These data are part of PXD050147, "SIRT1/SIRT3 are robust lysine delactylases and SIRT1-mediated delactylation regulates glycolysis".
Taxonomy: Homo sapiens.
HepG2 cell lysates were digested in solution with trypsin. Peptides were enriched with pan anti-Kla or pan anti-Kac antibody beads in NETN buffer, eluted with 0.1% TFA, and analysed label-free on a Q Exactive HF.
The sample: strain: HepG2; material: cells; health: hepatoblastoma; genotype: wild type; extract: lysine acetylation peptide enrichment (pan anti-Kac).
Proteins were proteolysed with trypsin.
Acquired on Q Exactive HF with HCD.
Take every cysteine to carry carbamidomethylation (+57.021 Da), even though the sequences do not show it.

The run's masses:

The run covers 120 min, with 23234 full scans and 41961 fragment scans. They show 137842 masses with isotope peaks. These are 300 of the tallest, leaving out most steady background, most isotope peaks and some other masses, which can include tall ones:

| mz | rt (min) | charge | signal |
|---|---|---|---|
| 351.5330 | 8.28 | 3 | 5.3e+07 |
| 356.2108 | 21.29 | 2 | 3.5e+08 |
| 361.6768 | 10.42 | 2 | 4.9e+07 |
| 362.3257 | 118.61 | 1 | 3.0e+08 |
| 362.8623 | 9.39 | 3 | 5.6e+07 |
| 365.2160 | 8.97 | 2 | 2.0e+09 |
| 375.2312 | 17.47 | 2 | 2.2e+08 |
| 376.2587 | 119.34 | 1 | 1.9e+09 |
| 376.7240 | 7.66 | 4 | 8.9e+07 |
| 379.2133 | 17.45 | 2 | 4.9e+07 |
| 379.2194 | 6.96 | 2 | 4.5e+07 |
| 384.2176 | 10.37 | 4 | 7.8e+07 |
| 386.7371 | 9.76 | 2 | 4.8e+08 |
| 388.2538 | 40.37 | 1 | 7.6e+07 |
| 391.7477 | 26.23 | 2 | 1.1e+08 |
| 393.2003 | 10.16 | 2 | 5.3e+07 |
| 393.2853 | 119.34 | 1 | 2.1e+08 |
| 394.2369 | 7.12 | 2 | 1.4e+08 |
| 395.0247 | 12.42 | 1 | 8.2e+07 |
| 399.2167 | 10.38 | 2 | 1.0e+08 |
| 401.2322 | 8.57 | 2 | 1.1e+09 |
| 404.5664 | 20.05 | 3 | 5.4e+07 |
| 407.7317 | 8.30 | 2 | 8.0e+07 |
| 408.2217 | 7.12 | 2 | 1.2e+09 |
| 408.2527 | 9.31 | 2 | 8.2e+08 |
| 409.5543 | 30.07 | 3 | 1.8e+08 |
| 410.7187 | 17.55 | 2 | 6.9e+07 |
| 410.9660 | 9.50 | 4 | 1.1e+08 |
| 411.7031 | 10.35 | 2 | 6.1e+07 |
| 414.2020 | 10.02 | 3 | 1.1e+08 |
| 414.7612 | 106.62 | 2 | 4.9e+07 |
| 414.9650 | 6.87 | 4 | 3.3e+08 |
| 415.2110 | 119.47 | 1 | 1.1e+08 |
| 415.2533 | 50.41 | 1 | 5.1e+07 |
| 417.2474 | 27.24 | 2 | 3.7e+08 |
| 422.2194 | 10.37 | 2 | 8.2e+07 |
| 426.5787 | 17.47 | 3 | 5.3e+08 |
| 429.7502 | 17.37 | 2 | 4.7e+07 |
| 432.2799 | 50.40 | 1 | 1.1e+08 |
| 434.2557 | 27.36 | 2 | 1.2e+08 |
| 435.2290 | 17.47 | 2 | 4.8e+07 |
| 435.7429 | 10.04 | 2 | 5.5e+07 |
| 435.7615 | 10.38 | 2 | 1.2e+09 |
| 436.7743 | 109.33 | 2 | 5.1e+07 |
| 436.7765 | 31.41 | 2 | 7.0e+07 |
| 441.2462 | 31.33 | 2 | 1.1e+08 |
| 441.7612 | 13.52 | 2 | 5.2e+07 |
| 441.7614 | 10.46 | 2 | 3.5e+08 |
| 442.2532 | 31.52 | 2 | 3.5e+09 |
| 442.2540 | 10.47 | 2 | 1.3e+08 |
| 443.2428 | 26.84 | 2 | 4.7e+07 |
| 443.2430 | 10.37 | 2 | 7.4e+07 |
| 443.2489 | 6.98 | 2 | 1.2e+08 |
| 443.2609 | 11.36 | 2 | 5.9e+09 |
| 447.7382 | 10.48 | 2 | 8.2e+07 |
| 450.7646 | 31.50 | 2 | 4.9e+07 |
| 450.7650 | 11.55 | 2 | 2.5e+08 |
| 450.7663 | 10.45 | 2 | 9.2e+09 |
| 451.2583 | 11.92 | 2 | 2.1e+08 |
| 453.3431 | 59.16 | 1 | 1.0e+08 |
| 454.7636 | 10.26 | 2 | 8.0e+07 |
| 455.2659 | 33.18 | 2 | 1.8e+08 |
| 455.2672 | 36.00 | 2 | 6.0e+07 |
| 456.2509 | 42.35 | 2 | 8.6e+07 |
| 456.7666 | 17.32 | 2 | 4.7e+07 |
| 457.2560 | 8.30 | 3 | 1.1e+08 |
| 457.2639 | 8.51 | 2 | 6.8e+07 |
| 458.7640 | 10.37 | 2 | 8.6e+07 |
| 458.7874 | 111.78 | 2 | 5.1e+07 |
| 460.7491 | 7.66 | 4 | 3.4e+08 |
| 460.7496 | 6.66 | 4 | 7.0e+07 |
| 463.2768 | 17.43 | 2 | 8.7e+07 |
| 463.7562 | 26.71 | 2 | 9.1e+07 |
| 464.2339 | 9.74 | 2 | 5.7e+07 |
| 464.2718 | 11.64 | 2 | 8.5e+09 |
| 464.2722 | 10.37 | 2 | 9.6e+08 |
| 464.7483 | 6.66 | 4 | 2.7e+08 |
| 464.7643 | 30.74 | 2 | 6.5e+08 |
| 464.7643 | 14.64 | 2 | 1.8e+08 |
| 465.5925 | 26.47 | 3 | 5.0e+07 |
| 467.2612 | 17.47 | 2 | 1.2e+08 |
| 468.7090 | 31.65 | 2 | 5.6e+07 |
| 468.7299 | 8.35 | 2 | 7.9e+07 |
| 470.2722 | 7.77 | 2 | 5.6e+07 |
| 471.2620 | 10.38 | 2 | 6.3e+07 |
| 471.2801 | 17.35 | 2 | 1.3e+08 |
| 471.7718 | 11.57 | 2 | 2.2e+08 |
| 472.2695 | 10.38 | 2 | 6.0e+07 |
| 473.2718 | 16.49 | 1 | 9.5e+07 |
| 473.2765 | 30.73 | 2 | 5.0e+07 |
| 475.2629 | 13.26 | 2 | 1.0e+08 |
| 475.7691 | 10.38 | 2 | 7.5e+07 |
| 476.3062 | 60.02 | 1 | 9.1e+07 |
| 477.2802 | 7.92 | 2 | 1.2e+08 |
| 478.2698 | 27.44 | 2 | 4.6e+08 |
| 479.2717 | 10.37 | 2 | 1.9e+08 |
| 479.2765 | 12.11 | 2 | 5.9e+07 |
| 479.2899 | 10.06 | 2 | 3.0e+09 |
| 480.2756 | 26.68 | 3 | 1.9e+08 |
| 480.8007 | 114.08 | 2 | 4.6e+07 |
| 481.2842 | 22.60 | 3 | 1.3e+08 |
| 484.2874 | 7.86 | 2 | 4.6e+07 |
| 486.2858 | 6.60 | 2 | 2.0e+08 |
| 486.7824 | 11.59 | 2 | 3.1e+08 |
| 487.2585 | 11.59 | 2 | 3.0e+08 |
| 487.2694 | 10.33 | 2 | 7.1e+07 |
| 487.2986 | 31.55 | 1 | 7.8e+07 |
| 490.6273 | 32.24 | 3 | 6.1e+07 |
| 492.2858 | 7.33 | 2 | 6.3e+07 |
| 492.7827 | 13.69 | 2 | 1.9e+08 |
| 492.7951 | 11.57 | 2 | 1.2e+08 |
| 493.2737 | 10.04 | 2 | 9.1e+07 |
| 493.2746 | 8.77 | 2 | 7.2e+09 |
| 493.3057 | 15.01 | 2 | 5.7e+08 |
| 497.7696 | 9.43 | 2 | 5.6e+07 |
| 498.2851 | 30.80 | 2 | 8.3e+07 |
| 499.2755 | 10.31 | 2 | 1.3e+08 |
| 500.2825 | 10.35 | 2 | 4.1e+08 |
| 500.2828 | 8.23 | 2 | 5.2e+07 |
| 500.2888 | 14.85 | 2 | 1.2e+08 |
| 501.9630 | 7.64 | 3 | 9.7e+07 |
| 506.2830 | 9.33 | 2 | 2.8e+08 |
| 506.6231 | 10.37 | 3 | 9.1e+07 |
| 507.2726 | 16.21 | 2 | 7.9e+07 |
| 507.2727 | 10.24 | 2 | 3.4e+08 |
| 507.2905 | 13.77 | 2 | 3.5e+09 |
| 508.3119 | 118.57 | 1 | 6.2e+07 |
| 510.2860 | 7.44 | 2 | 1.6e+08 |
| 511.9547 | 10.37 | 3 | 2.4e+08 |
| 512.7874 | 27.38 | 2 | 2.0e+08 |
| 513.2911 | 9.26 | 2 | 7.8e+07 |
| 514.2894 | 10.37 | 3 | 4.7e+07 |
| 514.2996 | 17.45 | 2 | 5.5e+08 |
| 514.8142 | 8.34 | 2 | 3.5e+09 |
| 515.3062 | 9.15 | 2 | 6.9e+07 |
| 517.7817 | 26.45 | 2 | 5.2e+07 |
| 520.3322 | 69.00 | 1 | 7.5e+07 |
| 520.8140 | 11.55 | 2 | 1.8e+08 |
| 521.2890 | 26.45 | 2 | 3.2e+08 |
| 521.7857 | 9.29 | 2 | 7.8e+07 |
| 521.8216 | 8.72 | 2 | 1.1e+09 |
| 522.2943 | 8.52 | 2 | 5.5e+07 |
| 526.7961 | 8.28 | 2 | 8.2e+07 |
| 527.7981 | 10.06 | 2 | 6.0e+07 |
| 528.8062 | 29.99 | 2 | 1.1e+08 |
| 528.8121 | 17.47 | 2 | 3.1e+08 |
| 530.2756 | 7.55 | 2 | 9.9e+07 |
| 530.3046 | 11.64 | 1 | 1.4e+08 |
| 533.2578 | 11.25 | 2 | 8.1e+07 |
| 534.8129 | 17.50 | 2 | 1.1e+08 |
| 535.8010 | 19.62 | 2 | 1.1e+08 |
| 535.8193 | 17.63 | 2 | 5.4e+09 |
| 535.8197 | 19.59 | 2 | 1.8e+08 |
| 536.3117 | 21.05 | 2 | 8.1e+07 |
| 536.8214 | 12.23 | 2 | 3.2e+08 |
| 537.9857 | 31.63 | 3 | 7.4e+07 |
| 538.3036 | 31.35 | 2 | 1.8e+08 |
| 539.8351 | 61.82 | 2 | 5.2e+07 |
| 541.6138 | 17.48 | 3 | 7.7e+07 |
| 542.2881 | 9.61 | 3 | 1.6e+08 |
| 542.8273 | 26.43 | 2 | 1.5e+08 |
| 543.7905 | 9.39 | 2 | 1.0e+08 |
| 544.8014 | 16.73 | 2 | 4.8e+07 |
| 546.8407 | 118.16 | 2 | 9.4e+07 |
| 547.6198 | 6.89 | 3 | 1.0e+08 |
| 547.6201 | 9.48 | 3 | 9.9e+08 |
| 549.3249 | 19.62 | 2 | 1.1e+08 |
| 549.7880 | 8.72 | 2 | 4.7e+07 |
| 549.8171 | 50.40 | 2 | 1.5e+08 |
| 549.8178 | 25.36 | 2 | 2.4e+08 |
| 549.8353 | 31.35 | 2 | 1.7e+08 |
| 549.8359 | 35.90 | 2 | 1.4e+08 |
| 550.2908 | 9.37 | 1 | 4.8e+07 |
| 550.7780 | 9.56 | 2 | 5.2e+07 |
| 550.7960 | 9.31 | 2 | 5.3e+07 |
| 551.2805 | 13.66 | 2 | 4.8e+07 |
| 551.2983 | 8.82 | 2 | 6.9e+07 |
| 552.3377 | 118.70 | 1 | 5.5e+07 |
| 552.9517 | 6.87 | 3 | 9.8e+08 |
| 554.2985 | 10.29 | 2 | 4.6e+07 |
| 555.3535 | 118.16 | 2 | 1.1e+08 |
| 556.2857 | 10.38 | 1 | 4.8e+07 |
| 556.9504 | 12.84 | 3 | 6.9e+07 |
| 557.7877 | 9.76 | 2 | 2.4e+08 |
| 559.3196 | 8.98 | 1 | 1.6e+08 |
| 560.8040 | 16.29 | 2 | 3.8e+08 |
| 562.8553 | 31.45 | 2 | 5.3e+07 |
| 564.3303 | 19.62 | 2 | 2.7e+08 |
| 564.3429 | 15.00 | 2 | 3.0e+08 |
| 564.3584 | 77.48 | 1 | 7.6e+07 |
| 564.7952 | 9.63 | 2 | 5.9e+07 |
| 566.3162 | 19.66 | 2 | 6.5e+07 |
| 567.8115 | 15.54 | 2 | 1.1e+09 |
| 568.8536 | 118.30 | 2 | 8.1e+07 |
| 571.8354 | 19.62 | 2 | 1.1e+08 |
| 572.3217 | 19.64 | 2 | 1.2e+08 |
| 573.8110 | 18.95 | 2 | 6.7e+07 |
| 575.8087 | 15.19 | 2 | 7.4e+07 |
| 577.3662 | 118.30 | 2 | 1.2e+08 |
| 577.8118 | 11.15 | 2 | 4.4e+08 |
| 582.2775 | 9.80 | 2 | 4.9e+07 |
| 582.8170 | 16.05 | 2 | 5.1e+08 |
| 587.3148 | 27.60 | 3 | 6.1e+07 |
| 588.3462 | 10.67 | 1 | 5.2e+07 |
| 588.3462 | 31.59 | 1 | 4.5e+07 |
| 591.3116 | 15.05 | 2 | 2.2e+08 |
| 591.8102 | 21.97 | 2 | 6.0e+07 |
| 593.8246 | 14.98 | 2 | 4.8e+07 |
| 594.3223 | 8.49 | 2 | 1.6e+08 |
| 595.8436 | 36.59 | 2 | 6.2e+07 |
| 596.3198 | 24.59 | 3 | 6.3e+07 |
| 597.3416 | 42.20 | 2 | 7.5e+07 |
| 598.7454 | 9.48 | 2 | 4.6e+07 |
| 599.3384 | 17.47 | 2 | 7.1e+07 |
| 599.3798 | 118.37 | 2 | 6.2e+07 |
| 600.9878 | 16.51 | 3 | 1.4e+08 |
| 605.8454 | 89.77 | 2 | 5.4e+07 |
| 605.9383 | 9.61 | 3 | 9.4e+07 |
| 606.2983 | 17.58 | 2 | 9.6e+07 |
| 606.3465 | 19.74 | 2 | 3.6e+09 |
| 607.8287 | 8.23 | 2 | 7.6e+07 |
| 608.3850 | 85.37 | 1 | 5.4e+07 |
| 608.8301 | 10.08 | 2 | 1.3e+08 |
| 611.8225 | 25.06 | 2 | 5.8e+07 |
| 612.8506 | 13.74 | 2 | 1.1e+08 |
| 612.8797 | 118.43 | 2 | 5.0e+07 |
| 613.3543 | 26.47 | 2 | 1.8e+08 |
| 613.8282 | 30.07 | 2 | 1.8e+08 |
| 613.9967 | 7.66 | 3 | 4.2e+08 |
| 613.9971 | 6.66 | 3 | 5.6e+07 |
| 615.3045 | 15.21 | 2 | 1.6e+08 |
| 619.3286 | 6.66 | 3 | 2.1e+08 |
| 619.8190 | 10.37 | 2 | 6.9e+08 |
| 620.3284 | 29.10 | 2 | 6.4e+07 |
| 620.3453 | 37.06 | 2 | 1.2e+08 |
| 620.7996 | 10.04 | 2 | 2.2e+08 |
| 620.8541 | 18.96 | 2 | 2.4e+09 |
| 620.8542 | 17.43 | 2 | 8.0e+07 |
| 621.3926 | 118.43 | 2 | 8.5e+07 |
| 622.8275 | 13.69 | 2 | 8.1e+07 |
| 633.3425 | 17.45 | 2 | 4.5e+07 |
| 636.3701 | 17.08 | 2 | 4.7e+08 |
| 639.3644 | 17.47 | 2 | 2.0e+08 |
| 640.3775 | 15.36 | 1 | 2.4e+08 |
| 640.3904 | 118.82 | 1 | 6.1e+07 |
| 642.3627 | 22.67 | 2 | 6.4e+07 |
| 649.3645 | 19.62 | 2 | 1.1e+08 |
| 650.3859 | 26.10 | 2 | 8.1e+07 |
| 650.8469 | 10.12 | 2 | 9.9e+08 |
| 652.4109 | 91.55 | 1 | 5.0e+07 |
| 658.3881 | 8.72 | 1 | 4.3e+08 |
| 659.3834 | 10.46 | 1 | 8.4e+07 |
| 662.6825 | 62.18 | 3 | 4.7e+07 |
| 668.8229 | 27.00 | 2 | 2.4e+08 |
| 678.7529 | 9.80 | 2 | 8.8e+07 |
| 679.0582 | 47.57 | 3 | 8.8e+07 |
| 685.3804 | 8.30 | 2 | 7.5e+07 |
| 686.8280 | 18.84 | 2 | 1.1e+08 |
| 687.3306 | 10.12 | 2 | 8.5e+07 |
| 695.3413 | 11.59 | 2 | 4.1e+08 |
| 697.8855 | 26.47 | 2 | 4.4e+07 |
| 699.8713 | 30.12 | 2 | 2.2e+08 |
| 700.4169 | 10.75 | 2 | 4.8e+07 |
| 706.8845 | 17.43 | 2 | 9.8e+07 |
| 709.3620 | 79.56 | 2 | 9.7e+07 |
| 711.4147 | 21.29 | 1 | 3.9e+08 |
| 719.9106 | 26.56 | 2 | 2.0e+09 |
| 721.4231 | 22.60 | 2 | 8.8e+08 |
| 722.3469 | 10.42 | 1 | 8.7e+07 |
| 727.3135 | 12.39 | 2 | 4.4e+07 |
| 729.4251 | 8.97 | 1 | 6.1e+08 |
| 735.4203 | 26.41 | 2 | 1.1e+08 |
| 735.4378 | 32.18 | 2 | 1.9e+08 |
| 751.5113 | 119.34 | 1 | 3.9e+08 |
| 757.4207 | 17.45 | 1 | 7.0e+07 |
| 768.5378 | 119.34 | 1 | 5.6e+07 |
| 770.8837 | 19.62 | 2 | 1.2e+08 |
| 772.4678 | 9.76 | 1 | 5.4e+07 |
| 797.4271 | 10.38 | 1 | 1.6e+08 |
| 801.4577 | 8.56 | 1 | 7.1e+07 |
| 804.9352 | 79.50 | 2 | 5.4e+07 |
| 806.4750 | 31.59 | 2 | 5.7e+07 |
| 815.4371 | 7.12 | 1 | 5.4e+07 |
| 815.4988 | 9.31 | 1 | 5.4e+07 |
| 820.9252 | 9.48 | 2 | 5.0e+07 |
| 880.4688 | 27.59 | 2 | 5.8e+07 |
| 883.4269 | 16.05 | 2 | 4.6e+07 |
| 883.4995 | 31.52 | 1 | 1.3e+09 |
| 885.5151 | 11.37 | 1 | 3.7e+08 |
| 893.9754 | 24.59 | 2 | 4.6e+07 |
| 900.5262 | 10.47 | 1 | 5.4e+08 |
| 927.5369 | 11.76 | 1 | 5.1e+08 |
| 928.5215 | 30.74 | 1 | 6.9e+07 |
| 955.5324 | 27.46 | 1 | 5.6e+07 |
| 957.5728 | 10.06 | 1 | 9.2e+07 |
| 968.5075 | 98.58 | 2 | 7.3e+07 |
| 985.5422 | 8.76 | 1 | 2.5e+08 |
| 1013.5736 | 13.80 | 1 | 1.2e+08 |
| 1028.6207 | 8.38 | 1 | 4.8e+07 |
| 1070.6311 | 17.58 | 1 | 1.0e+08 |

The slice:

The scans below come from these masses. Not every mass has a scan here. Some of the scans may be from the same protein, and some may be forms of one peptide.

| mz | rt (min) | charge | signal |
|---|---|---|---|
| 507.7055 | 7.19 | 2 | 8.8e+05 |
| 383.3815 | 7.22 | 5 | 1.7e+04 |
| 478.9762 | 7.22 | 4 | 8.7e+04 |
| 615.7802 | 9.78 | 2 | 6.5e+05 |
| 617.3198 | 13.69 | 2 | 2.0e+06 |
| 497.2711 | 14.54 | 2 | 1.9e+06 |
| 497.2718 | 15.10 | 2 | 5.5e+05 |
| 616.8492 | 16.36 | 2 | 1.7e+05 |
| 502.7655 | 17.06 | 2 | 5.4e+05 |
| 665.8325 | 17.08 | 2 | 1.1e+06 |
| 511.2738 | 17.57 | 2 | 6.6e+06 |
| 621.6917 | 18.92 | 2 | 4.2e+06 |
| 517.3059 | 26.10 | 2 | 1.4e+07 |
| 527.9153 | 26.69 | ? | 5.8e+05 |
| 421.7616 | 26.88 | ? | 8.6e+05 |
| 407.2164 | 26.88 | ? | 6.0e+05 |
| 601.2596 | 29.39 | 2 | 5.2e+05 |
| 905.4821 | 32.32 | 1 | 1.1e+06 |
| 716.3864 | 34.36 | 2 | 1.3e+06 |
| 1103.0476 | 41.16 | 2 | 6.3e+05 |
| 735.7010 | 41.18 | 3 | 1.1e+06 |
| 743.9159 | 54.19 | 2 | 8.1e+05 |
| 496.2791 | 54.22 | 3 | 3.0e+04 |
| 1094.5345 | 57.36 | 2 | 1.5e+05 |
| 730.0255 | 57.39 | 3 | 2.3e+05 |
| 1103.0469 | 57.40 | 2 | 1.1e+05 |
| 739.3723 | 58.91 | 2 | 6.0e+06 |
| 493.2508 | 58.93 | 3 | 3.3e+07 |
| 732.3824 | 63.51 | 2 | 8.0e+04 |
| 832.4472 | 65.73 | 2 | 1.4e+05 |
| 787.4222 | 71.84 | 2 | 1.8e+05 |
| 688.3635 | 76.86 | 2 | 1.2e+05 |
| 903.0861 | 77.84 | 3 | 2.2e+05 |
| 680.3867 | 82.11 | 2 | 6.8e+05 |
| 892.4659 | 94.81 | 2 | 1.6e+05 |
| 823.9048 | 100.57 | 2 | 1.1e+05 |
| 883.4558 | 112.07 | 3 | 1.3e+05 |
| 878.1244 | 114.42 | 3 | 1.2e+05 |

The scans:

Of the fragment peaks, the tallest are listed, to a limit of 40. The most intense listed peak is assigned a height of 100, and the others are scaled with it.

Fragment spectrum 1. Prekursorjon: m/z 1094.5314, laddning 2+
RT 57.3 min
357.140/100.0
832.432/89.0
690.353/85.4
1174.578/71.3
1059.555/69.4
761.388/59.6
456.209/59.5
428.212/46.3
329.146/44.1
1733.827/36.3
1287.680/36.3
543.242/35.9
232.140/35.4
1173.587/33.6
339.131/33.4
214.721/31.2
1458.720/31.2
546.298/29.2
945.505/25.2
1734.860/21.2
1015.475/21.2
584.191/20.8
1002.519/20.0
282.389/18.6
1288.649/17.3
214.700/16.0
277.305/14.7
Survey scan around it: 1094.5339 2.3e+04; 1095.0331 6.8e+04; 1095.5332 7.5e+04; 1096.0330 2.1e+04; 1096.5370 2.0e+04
Fragment assignments: 232.140 is y2; 329.146 is a4; 339.131 is b4-H2O; 357.140 is b4; 428.212 is a5; 456.209 is b5; 543.242 is b6; 546.298 is y5; 690.353 is y7; 761.388 is y8; 832.432 is y9; 945.505 is y10; 1002.519 is y11; 1015.475 is b11; 1059.555 is y12; 1173.587 is y13
Proposed sequence: [-17.0265]-QSSAVSTSGNLNGGIAAGSSGK[+42.0106]GR (99%)
Source protein: Set1/Ash2 histone methyltransferase complex subunit ASH2 (ASH2L, Q9UBL3)

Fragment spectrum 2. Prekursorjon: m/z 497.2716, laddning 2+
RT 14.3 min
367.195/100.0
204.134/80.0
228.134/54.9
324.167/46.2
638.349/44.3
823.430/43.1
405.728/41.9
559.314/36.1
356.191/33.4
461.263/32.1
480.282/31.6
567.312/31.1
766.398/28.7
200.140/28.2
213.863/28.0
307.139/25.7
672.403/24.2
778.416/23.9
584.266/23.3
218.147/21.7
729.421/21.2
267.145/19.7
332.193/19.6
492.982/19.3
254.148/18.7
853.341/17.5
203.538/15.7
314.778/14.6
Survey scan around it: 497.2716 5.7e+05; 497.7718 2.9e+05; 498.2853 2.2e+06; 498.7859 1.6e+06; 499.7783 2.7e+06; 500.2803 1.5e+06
Fragment assignments: 200.140 is a2; 204.134 is y2; 228.134 is b2; 356.191 is b3; 367.195 is y3; 480.282 is y4; 567.312 is y5; 638.349 is y6; 766.398 is y7; 823.430 is y8
Proposed sequence: K[+42.0106]GQASLYGK (98%)
Source protein: SWI/SNF complex subunit SMARCC1 (SMARCC1, Q92922)

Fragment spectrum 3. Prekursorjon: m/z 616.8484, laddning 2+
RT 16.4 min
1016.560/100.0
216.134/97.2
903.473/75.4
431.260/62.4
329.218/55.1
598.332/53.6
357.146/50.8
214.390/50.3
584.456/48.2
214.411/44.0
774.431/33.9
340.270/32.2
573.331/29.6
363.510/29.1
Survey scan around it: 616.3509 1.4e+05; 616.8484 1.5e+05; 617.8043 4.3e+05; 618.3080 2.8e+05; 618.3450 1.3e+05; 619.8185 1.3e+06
Fragment assignments: 216.134 is b2; 329.218 is b3; 431.260 is y3; 774.431 is y6; 903.473 is y7; 1016.560 is y8
Proposed sequence: SKIETEIK[+42.0106]NK at M+1 (75%) or SKIETEIKNK[+42.0106] at M+1 (10%)
Positional isomers that this scan does not fully resolve.
Source protein: Calcyclin-binding protein (CACYBP, Q9HB71)

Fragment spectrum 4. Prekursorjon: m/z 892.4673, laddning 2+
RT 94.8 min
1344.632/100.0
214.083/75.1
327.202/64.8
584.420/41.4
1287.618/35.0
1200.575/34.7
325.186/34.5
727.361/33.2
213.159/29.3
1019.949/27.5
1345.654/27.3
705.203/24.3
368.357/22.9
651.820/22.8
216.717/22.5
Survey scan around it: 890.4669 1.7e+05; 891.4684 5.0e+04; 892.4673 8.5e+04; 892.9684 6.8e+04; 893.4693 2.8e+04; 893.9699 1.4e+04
Fragment assignments: 213.159 is b2; 327.202 is b3; 1200.575 is y9; 1287.618 is y10; 1344.632 is y11
Proposed sequence: IVNLGSSK[+42.0106]TDLFYER (90%)
Source protein: PHD finger-like domain-containing protein 5A (PHF5A, Q7RTV0)

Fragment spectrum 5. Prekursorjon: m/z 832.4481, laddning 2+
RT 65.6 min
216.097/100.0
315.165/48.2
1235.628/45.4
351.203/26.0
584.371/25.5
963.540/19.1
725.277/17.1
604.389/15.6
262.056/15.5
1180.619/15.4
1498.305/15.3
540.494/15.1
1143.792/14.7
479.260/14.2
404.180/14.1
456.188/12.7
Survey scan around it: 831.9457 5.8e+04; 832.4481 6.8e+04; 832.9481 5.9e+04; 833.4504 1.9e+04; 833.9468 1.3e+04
Fragment assignments: 216.097 is b2; 315.165 is b3; 351.203 is y3; 479.260 is y4; 963.540 is y8; 1235.628 is y11
Proposed sequence: SQVISNAK[+42.0106]NTVQGFK at M+1 (90%)
Source protein: Heat shock 70 kDa protein 4 (HSPA4, P34932)

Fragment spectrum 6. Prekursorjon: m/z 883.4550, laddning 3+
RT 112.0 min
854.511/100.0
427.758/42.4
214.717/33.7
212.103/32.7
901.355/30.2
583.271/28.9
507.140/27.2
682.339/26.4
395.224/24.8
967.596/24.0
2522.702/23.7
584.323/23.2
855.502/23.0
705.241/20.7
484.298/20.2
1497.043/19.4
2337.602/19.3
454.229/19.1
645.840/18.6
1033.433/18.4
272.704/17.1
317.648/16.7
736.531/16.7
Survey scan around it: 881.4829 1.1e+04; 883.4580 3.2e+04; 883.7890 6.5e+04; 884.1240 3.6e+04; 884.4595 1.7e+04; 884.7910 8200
Fragment assignments: 212.103 is int. PN; 427.758 is y7^2+; 454.229 is int. PNIE; 484.298 is y8^2+; 507.140 is b4; 583.271 is int. PNIEE; 682.339 is int. PNIEEV; 705.241 is b6; 854.511 is y7; 901.355 is b8; 967.596 is y8
Proposed sequence: DM[+15.9949]EDPTPVPNIEEVVLPK[+42.0106]NVNLK (55%)
Source protein: SWI/SNF complex subunit SMARCC1 (SMARCC1, Q92922), if the peptide is right

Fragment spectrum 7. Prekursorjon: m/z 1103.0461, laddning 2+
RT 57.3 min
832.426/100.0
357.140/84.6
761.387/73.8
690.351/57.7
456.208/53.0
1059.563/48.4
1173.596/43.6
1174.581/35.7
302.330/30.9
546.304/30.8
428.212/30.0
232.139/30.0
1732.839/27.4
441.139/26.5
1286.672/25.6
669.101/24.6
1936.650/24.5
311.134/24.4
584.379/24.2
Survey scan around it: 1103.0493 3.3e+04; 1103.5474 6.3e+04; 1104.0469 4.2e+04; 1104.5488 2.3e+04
Against scan 1, the neutral mass is about 17.03 Da heavier. Shared peaks include that scan's y2, y5, y7, y8, y9, y12 and y13.
Fragment assignments: 232.139 is y2; 357.140 is b4-NH3; 456.208 is b5-NH3; 546.304 is y5; 690.351 is y7; 761.387 is y8; 832.426 is y9; 1059.563 is y12; 1173.596 is y13; 1286.672 is y14; 1732.839 is y19
Proposed sequence: QSSAVSTSGNLNGGIAAGSSGK[+42.0106]GR (90%)
Source protein: Set1/Ash2 histone methyltransferase complex subunit ASH2 (ASH2L, Q9UBL3)

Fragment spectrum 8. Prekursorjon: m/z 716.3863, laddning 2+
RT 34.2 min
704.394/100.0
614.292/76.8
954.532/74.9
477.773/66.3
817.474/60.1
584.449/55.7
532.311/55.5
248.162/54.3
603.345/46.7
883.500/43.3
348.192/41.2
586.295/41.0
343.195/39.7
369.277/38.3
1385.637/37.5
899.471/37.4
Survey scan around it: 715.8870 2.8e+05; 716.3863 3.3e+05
Fragment assignments: 248.162 is y2; 343.195 is int. TAK[+42.0106]; 348.192 is b3; 477.773 is y8^2+; 532.311 is y4; 586.295 is a5; 603.345 is y5; 614.292 is b5; 704.394 is y6; 817.474 is y7; 899.471 is b8; 954.532 is y8
Proposed sequence: ALYEHLTAK[+42.0106]NTK at M+1 (95%)
Source protein: Leucine-rich PPR motif-containing protein, mitochondrial (LRPPRC, P42704)

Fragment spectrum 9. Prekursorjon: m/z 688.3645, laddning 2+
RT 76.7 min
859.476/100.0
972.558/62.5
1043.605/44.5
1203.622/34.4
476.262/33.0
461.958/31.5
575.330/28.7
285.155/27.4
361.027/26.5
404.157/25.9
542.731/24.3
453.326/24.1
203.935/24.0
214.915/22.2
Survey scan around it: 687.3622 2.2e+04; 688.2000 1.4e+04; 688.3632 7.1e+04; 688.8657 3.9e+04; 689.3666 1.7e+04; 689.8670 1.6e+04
Fragment assignments: 285.155 is int. NK[+42.0106]; 404.157 is b4; 476.262 is y4; 575.330 is y5; 859.476 is y7; 972.558 is y8; 1043.605 is y9; 1203.622 is y10
Proposed sequence: TACAINK[+42.0106]VLMGR (99%)
Source protein: Protein FAM98A (FAM98A, Q8NCA5) (or a close relative)

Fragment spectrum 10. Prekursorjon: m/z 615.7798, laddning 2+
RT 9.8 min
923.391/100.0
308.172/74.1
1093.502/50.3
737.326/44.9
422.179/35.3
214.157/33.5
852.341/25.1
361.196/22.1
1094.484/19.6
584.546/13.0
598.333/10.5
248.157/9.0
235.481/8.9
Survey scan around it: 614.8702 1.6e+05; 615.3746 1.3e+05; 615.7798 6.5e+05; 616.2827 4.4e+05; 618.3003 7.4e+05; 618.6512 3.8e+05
Fragment assignments: 308.172 is b2; 361.196 is b3-H2O; 422.179 is y3; 737.326 is y6; 852.341 is y7; 923.391 is y8; 1093.502 is y9
Proposed sequence: HK[+42.0106]ADSLDCSR (99%)
Source protein: Ribosome biogenesis protein BMS1 homolog (BMS1, Q14692)

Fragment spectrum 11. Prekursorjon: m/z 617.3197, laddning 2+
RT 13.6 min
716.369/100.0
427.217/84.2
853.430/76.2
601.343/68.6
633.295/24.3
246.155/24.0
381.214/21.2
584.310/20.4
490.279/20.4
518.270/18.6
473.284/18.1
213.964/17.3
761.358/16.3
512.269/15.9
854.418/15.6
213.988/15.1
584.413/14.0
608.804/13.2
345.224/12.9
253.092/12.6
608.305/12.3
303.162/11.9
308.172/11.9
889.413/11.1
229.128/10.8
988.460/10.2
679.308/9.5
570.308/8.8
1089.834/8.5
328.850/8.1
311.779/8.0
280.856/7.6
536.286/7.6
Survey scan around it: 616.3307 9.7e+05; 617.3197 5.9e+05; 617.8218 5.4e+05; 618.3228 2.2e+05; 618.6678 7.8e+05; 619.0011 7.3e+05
Fragment assignments: 229.128 is y2-NH3; 246.155 is y2; 253.092 is int. HD; 308.172 is int. K[+42.0106]H; 345.224 is y3; 381.214 is b3; 427.217 is y7^2+; 473.284 is y4; 490.279 is a4; 512.269 is y8^2+; 518.270 is b4; 584.310 is y5-NH3; 601.343 is y5; 608.305 is precursor-H2O^2+; 608.804 is precursor-NH3^2+; 633.295 is b5; 716.369 is y6; 761.358 is b6; 853.430 is y7; 889.413 is b7
Proposed sequence: [-17.0265]-QVK[+42.0106]HDQQVAR (99%)
Source protein: Anaphase-promoting complex subunit 16 (ANAPC16, Q96DE5)

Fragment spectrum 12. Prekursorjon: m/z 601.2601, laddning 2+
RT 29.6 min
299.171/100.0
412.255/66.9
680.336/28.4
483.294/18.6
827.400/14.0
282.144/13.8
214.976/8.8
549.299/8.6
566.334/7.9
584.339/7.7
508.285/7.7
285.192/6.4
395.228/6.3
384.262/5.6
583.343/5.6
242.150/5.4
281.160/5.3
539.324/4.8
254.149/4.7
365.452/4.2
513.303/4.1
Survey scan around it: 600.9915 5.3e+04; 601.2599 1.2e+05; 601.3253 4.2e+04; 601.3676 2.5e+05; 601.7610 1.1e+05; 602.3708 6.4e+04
Fragment assignments: 508.285 is y3; 680.336 is y5; 827.400 is y6
Proposed sequence: GDDSFGDK[+42.0106]YR (90%)
Source protein: Eukaryotic translation initiation factor 4B (EIF4B, P23588)

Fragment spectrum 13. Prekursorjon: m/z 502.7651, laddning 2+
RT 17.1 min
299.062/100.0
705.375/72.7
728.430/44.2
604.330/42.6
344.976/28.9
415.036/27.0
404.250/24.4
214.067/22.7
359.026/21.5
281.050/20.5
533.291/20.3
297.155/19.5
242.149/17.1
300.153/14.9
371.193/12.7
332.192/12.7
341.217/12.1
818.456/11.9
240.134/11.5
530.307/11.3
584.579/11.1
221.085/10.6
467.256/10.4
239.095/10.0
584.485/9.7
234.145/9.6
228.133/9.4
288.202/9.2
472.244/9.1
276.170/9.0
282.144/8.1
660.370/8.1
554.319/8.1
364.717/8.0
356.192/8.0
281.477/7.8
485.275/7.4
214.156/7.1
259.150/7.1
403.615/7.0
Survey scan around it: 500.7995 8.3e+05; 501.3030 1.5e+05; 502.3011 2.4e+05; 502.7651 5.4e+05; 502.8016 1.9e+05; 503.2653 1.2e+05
Fragment assignments: 234.145 is y2; 282.144 is b3-H2O; 300.153 is b3; 371.193 is int. AEK[+42.0106]; 404.250 is y3; 472.244 is b5; 533.291 is y4; 604.330 is y5; 705.375 is y6; 818.456 is y7
Proposed sequence: DALTAEK[+42.0106]SK (98%)
Source protein: Calcyclin-binding protein (CACYBP, Q9HB71)

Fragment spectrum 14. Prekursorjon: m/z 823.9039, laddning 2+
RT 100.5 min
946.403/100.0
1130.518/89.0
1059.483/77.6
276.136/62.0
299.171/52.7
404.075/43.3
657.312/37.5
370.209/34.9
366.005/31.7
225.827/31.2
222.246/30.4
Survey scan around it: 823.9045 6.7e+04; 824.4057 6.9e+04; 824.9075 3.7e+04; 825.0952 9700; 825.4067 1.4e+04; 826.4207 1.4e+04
Fragment assignments: 276.136 is b3; 299.171 is int. GAK[+42.0106]; 657.312 is y5; 946.403 is y8; 1059.483 is y9; 1130.518 is y10
Proposed sequence: FAGAK[+42.0106]AISSDMFFGR (90%)
Source protein: ADP-ribosylation factor GTPase-activating protein 2 (ARFGAP2, Q8N6H7)

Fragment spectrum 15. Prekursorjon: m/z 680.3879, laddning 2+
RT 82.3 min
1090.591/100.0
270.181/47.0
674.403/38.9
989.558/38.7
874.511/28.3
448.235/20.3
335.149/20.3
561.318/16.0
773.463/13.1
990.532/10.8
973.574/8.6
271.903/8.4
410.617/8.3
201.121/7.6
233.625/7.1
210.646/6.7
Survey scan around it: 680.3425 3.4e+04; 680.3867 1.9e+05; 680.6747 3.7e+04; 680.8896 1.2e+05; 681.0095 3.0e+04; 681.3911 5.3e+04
Fragment assignments: 201.121 is int. TV; 270.181 is b2; 335.149 is y2; 448.235 is y3; 561.318 is y4; 674.403 is y5; 773.463 is y6; 874.511 is y7; 989.558 is y8; 1090.591 is y9
Proposed sequence: VK[+42.0106]TDTVLILCR (99%)
Source protein: Calcyclin-binding protein (CACYBP, Q9HB71)

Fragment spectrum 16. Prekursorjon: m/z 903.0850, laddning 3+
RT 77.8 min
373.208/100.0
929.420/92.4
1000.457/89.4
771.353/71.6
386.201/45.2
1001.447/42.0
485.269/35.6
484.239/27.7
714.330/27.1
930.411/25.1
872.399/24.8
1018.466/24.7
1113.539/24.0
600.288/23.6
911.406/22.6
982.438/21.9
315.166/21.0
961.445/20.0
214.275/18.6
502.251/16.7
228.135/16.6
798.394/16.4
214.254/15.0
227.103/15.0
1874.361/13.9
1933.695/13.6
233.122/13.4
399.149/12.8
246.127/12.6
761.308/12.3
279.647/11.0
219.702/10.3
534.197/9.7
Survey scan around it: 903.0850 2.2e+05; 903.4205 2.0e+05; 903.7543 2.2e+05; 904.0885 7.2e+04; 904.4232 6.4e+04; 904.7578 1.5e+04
Fragment assignments: 227.103 is int. EP; 228.135 is int. GK[+42.0106]; 315.166 is int. SGK[+42.0106]; 373.208 is y3; 386.201 is b4; 399.149 is int. GPDE; 484.239 is y4-H2O; 485.269 is b5; 502.251 is y4; 600.288 is b6; 714.330 is y6; 771.353 is y7; 798.394 is b8; 872.399 is y8; 911.406 is y9-H2O; 929.420 is y9; 961.445 is b9; 982.438 is y10-H2O; 1000.457 is y10; 1001.447 is b10-NH3; 1018.466 is b10; 1113.539 is y11
Proposed sequence: ASGK[+42.0106]VDPTYGLESSCIAGTGPDEPEK (60%) or [+42.0106]-ASGKVDPTYGLESSCIAGTGPDEPEK (40%)
Positional isomers that this scan does not fully resolve.
Source protein: SWI/SNF complex subunit SMARCC1 (SMARCC1, Q92922)

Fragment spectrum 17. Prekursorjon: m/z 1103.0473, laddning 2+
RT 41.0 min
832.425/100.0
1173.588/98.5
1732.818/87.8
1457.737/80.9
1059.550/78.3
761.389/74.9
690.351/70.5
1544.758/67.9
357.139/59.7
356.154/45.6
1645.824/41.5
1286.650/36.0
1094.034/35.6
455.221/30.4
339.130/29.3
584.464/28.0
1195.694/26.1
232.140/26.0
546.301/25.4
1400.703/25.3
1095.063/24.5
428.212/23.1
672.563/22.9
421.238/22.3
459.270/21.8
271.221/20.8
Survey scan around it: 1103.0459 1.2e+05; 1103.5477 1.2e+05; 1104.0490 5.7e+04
The same precursor as scan 7, but 16 min earlier. Recurring here: that scan's y2, y5, y7, y8, y9, y12 and y13.
Fragment assignments: 232.140 is y2; 356.154 is b4-H2O; 357.139 is b4-NH3; 455.221 is b5-H2O; 459.270 is y4; 546.301 is y5; 690.351 is y7; 761.389 is y8; 832.425 is y9; 1059.550 is y12; 1094.034 is precursor-H2O^2+; 1173.588 is y13; 1400.703 is y15; 1457.737 is y16; 1544.758 is y17; 1645.824 is y18
Proposed sequence: QSSAVSTSGNLNGGIAAGSSGK[+42.0106]GR (99%)
Source protein: Set1/Ash2 histone methyltransferase complex subunit ASH2 (ASH2L, Q9UBL3)

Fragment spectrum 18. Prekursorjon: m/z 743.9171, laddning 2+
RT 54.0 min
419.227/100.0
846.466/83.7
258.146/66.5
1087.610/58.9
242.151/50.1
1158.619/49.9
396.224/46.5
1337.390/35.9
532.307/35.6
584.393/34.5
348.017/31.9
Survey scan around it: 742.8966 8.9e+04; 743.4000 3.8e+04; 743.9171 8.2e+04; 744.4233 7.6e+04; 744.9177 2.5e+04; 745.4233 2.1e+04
Fragment assignments: 242.151 is int. AK[+42.0106]; 258.146 is b3; 419.227 is y4; 532.307 is y5; 846.466 is y8; 1087.610 is y10
Proposed sequence: SIGAAAK[+42.0106]SQVISNAK (90%)
Source protein: Heat shock 70 kDa protein 4 (HSPA4, P34932)

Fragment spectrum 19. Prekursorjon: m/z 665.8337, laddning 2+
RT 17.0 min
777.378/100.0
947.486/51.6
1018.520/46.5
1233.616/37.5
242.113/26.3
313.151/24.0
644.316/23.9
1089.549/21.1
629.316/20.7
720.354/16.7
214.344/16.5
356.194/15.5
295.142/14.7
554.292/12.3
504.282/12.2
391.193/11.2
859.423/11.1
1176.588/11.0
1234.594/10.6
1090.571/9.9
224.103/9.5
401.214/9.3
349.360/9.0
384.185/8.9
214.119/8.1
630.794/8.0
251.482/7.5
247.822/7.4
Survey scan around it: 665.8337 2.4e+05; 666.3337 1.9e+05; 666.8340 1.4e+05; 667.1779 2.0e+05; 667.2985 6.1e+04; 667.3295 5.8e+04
Fragment assignments: 214.119 is a3; 224.103 is b3-H2O; 242.113 is b3; 295.142 is b4-H2O; 313.151 is b4; 356.194 is a5; 384.185 is b5; 391.193 is y3; 504.282 is y4; 554.292 is b6; 720.354 is y6; 777.378 is y7; 947.486 is y8; 1018.520 is y9; 1089.549 is y10; 1176.588 is y11; 1233.616 is y12
Proposed sequence: PGSAAK[+42.0106]GSELSER (99%)
Source protein: Translation initiation factor eIF2B subunit beta (EIF2B2, P49770)

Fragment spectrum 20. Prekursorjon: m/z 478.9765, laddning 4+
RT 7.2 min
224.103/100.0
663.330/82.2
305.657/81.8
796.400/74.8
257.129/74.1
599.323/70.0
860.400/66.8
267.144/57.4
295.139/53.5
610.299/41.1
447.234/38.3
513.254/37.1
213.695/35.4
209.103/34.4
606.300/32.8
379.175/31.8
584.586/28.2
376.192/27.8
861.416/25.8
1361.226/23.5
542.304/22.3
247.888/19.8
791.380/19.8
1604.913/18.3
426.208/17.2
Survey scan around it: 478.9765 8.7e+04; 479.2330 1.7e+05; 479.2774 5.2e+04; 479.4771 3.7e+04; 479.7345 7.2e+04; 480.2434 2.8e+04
Fragment assignments: 209.103 is b2; 257.129 is y4^2+; 305.657 is y5^2+; 376.192 is y3; 513.254 is y4; 610.299 is y5; 663.330 is b5; 861.416 is b7-H2O
Proposed sequence: AHHK[+42.0106]FSETHADPHNSR (90%)
Source protein: Stearoyl-CoA desaturase (SCD, O00767)

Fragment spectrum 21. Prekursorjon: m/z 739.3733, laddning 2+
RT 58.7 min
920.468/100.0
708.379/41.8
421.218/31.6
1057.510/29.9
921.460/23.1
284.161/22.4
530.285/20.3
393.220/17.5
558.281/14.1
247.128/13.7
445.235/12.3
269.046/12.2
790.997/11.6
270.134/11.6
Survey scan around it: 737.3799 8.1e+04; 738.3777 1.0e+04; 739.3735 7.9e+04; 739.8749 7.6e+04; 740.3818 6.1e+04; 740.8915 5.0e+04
Fragment assignments: 284.161 is b2; 393.220 is a3; 421.218 is b3; 530.285 is a4; 558.281 is b4; 708.379 is y5; 920.468 is y7; 1057.510 is y8
Proposed sequence: [+42.0106]-AK[+42.0106]HHPDLIFCR (90%)
Source protein: PHD finger-like domain-containing protein 5A (PHF5A, Q7RTV0)

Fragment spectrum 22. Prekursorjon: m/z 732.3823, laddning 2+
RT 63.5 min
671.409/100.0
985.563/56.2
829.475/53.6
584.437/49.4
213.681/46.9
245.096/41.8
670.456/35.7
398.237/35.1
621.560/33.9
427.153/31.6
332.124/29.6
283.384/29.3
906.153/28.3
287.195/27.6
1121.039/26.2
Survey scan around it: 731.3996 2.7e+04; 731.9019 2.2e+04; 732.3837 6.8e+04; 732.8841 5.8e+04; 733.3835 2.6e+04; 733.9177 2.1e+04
Fragment assignments: 245.096 is b2; 332.124 is b3; 671.409 is y6; 829.475 is y8; 985.563 is y10
Proposed sequence: M[+15.9949]PSFGVSAPGK[+42.0106]SIK (85%)
Source protein: Protein AHNAK2 (AHNAK2, Q8IVF2)

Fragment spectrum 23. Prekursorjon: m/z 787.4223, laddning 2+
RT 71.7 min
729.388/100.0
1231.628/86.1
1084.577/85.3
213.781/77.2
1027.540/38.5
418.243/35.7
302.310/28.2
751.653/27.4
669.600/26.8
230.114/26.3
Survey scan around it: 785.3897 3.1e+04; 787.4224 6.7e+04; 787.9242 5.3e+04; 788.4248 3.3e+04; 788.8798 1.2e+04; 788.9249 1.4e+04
Fragment assignments: 230.114 is b3; 418.243 is y4; 729.388 is y7; 1027.540 is y10; 1084.577 is y11; 1231.628 is y12
Proposed sequence: AASIFGGAK[+42.0106]PVDTAAR (90%)
Source protein: Eukaryotic translation initiation factor 4B (EIF4B, P23588)

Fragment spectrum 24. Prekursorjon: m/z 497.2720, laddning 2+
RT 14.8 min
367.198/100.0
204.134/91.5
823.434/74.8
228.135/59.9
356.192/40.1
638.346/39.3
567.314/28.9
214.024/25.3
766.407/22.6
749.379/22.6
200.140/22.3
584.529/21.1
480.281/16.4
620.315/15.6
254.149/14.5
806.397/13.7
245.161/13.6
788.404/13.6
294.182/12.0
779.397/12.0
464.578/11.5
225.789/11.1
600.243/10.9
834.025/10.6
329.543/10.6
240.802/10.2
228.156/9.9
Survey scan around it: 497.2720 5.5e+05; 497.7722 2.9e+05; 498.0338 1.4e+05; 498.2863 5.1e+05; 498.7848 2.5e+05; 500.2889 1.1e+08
Same precursor as scan 2. Shared peaks include that scan's b3, y2, y3, y4, y5, y6, y7 and y8.
Fragment assignments: 200.140 is a2; 204.134 is y2; 228.135 is b2; 356.192 is b3; 367.198 is y3; 480.281 is y4; 567.314 is y5; 638.346 is y6; 749.379 is y7-NH3; 766.407 is y7; 806.397 is y8-NH3; 823.434 is y8
Proposed sequence: K[+42.0106]GQASLYGK (98%)
Source protein: SWI/SNF complex subunit SMARCC1 (SMARCC1, Q92922)

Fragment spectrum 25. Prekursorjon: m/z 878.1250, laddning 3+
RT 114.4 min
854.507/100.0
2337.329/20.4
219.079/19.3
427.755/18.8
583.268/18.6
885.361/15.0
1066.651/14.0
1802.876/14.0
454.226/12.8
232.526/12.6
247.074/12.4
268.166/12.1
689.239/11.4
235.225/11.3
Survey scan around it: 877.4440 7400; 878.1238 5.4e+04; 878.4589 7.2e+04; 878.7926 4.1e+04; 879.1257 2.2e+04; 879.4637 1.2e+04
Fragment assignments: 219.079 is a2; 247.074 is b2; 268.166 is int. PK[+42.0106]; 427.755 is y7^2+; 454.226 is int. PNIE; 583.268 is int. PNIEE; 689.239 is b6; 854.507 is y7; 885.361 is b8; 1066.651 is y9
Proposed sequence: DMEDPTPVPNIEEVVLPK[+42.0106]NVNLK (55%)
Source protein: SWI/SNF complex subunit SMARCC1 (SMARCC1, Q92922), if the peptide is right

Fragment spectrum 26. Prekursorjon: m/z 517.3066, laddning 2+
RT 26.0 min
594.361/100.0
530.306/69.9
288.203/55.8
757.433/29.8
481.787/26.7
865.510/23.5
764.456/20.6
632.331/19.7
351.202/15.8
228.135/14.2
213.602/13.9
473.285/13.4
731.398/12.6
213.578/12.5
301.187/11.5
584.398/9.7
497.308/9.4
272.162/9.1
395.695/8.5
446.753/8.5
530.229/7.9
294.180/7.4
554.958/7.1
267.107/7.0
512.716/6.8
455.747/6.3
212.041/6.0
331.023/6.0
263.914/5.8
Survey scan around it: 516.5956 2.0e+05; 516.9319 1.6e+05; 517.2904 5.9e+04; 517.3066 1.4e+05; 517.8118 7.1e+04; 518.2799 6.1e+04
Fragment assignments: 294.180 is int. PPV; 301.187 is y3; 351.202 is int. PPVG; 481.787 is y9^2+; 497.308 is y5; 594.361 is y6; 865.510 is y8
Proposed sequence: APTK[+42.0106]PPVGPK (99%)
Source protein: ELL-associated factor 1 (EAF1, Q96JC9)

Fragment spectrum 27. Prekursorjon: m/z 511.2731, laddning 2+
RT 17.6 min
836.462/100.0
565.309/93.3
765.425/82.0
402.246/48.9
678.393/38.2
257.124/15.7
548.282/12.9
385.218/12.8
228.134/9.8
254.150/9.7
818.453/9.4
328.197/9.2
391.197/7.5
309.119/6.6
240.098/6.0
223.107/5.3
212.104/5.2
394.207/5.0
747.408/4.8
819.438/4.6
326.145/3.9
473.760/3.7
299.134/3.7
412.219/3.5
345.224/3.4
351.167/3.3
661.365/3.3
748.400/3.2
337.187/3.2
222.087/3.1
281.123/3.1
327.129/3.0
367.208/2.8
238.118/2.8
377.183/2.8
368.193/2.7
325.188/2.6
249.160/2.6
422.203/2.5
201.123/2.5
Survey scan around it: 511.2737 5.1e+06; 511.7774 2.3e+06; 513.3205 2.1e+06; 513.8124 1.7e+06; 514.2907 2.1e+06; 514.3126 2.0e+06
Fragment assignments: 201.123 is int. SL; 228.134 is int. GK[+42.0106]; 240.098 is b3-NH3; 257.124 is b3; 326.145 is b4-H2O; 327.129 is b4-NH3; 328.197 is y2-NH3; 345.224 is y2; 385.218 is y3-NH3; 391.197 is int. YGK[+42.0106]; 402.246 is y3; 473.760 is y8-H2O^2+; 548.282 is y4-NH3; 565.309 is y4; 661.365 is y5-NH3; 678.393 is y5; 747.408 is y6-H2O; 748.400 is y6-NH3; 765.425 is y6; 818.453 is y7-H2O; 819.438 is y7-NH3; 836.462 is y7
Proposed sequence: GQASLYGK[+42.0106]R (99%)
Source protein: SWI/SNF complex subunit SMARCC1 (SMARCC1, Q92922)

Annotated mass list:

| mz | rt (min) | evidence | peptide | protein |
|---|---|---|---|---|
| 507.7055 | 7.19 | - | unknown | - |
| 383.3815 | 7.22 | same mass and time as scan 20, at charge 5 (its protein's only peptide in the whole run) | AHHK[+42.0106]FSETHADPHNSR | SCD (rests on one peptide) |
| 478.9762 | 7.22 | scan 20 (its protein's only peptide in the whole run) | AHHK[+42.0106]FSETHADPHNSR | SCD (rests on one peptide) |
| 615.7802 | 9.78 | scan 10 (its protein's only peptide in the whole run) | HK[+42.0106]ADSLDCSR | BMS1 (rests on one peptide) |
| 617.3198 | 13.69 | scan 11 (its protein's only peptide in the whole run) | [-17.0265]-QVK[+42.0106]HDQQVAR | ANAPC16 (rests on one peptide) |
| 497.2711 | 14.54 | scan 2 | K[+42.0106]GQASLYGK | SMARCC1 |
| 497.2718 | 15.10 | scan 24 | K[+42.0106]GQASLYGK | SMARCC1 |
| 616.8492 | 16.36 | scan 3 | SKIETEIK[+42.0106]NK at M+1 (site uncertain) | CACYBP |
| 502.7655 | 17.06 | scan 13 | DALTAEK[+42.0106]SK | CACYBP |
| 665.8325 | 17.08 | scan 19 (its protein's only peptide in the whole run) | PGSAAK[+42.0106]GSELSER | EIF2B2 (rests on one peptide) |
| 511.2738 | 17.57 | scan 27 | GQASLYGK[+42.0106]R | SMARCC1 |
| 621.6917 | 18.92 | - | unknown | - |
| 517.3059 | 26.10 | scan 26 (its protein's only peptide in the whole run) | APTK[+42.0106]PPVGPK | EAF1 (rests on one peptide) |
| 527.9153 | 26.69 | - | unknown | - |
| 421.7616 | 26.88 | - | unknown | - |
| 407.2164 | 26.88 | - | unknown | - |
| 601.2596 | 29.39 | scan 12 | GDDSFGDK[+42.0106]YR | EIF4B |
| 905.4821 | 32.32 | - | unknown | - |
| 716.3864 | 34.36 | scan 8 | ALYEHLTAK[+42.0106]NTK at M+1 | LRPPRC |
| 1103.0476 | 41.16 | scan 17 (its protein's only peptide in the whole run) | QSSAVSTSGNLNGGIAAGSSGK[+42.0106]GR | ASH2L (rests on one peptide) |
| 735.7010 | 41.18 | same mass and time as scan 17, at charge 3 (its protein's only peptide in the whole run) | QSSAVSTSGNLNGGIAAGSSGK[+42.0106]GR | ASH2L (rests on one peptide) |
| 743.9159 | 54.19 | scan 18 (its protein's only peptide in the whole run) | SIGAAAK[+42.0106]SQVISNAK | HSPA4 (rests on one peptide) |
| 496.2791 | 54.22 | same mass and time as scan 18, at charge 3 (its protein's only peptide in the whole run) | SIGAAAK[+42.0106]SQVISNAK | HSPA4 (rests on one peptide) |
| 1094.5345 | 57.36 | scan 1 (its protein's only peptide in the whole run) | [-17.0265]-QSSAVSTSGNLNGGIAAGSSGK[+42.0106]GR | ASH2L (rests on one peptide) |
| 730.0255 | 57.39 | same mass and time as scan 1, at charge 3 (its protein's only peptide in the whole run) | [-17.0265]-QSSAVSTSGNLNGGIAAGSSGK[+42.0106]GR | ASH2L (rests on one peptide) |
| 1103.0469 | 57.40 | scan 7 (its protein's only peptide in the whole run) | QSSAVSTSGNLNGGIAAGSSGK[+42.0106]GR | ASH2L (rests on one peptide) |
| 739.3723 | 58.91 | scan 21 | [+42.0106]-AK[+42.0106]HHPDLIFCR | PHF5A |
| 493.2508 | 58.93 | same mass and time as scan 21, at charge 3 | [+42.0106]-AK[+42.0106]HHPDLIFCR | PHF5A |
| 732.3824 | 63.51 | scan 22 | M[+15.9949]PSFGVSAPGK[+42.0106]SIK | AHNAK2 |
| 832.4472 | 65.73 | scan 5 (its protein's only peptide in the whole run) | SQVISNAK[+42.0106]NTVQGFK at M+1 | HSPA4 (rests on one peptide) |
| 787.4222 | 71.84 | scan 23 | AASIFGGAK[+42.0106]PVDTAAR | EIF4B |
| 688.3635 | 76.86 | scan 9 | TACAINK[+42.0106]VLMGR | FAM98A (or a close relative) |
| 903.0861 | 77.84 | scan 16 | ASGK[+42.0106]VDPTYGLESSCIAGTGPDEPEK (site uncertain) | SMARCC1 |
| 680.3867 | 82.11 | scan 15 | VK[+42.0106]TDTVLILCR | CACYBP |
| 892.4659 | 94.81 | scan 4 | IVNLGSSK[+42.0106]TDLFYER | PHF5A |
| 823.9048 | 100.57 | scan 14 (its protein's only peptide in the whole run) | FAGAK[+42.0106]AISSDMFFGR | ARFGAP2 (rests on one peptide) |
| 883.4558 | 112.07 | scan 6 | DM[+15.9949]EDPTPVPNIEEVVLPK[+42.0106]NVNLK (uncertain) | SMARCC1, if the peptide is right |
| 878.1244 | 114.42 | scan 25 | DMEDPTPVPNIEEVVLPK[+42.0106]NVNLK (uncertain) | SMARCC1, if the peptide is right |

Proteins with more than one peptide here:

- Scans 2, 16, 24 and 27: 3 peptides of SWI/SNF complex subunit SMARCC1 (SMARCC1, Q92922). These scans cover residues 346-355 and 747-772 of its 1105 residues. Scans 6 and 25 may belong here too.
- Scans 3, 13 and 15: 3 peptides of Calcyclin-binding protein (CACYBP, Q9HB71). These scans cover residues 27-43 and 145-155 of its 228 residues.
- Scans 4 and 21: 2 peptides of PHD finger-like domain-containing protein 5A (PHF5A, Q7RTV0). These scans cover residues 2-12 and 88-102 of its 110 residues.
- Scans 5 and 18: 2 peptides of Heat shock 70 kDa protein 4 (HSPA4, P34932). These scans cover residues 47-68 of its 840 residues.
- Scans 12 and 23: 2 peptides of Eukaryotic translation initiation factor 4B (EIF4B, P23588). These scans cover residues 216-225 and 357-372 of its 611 residues.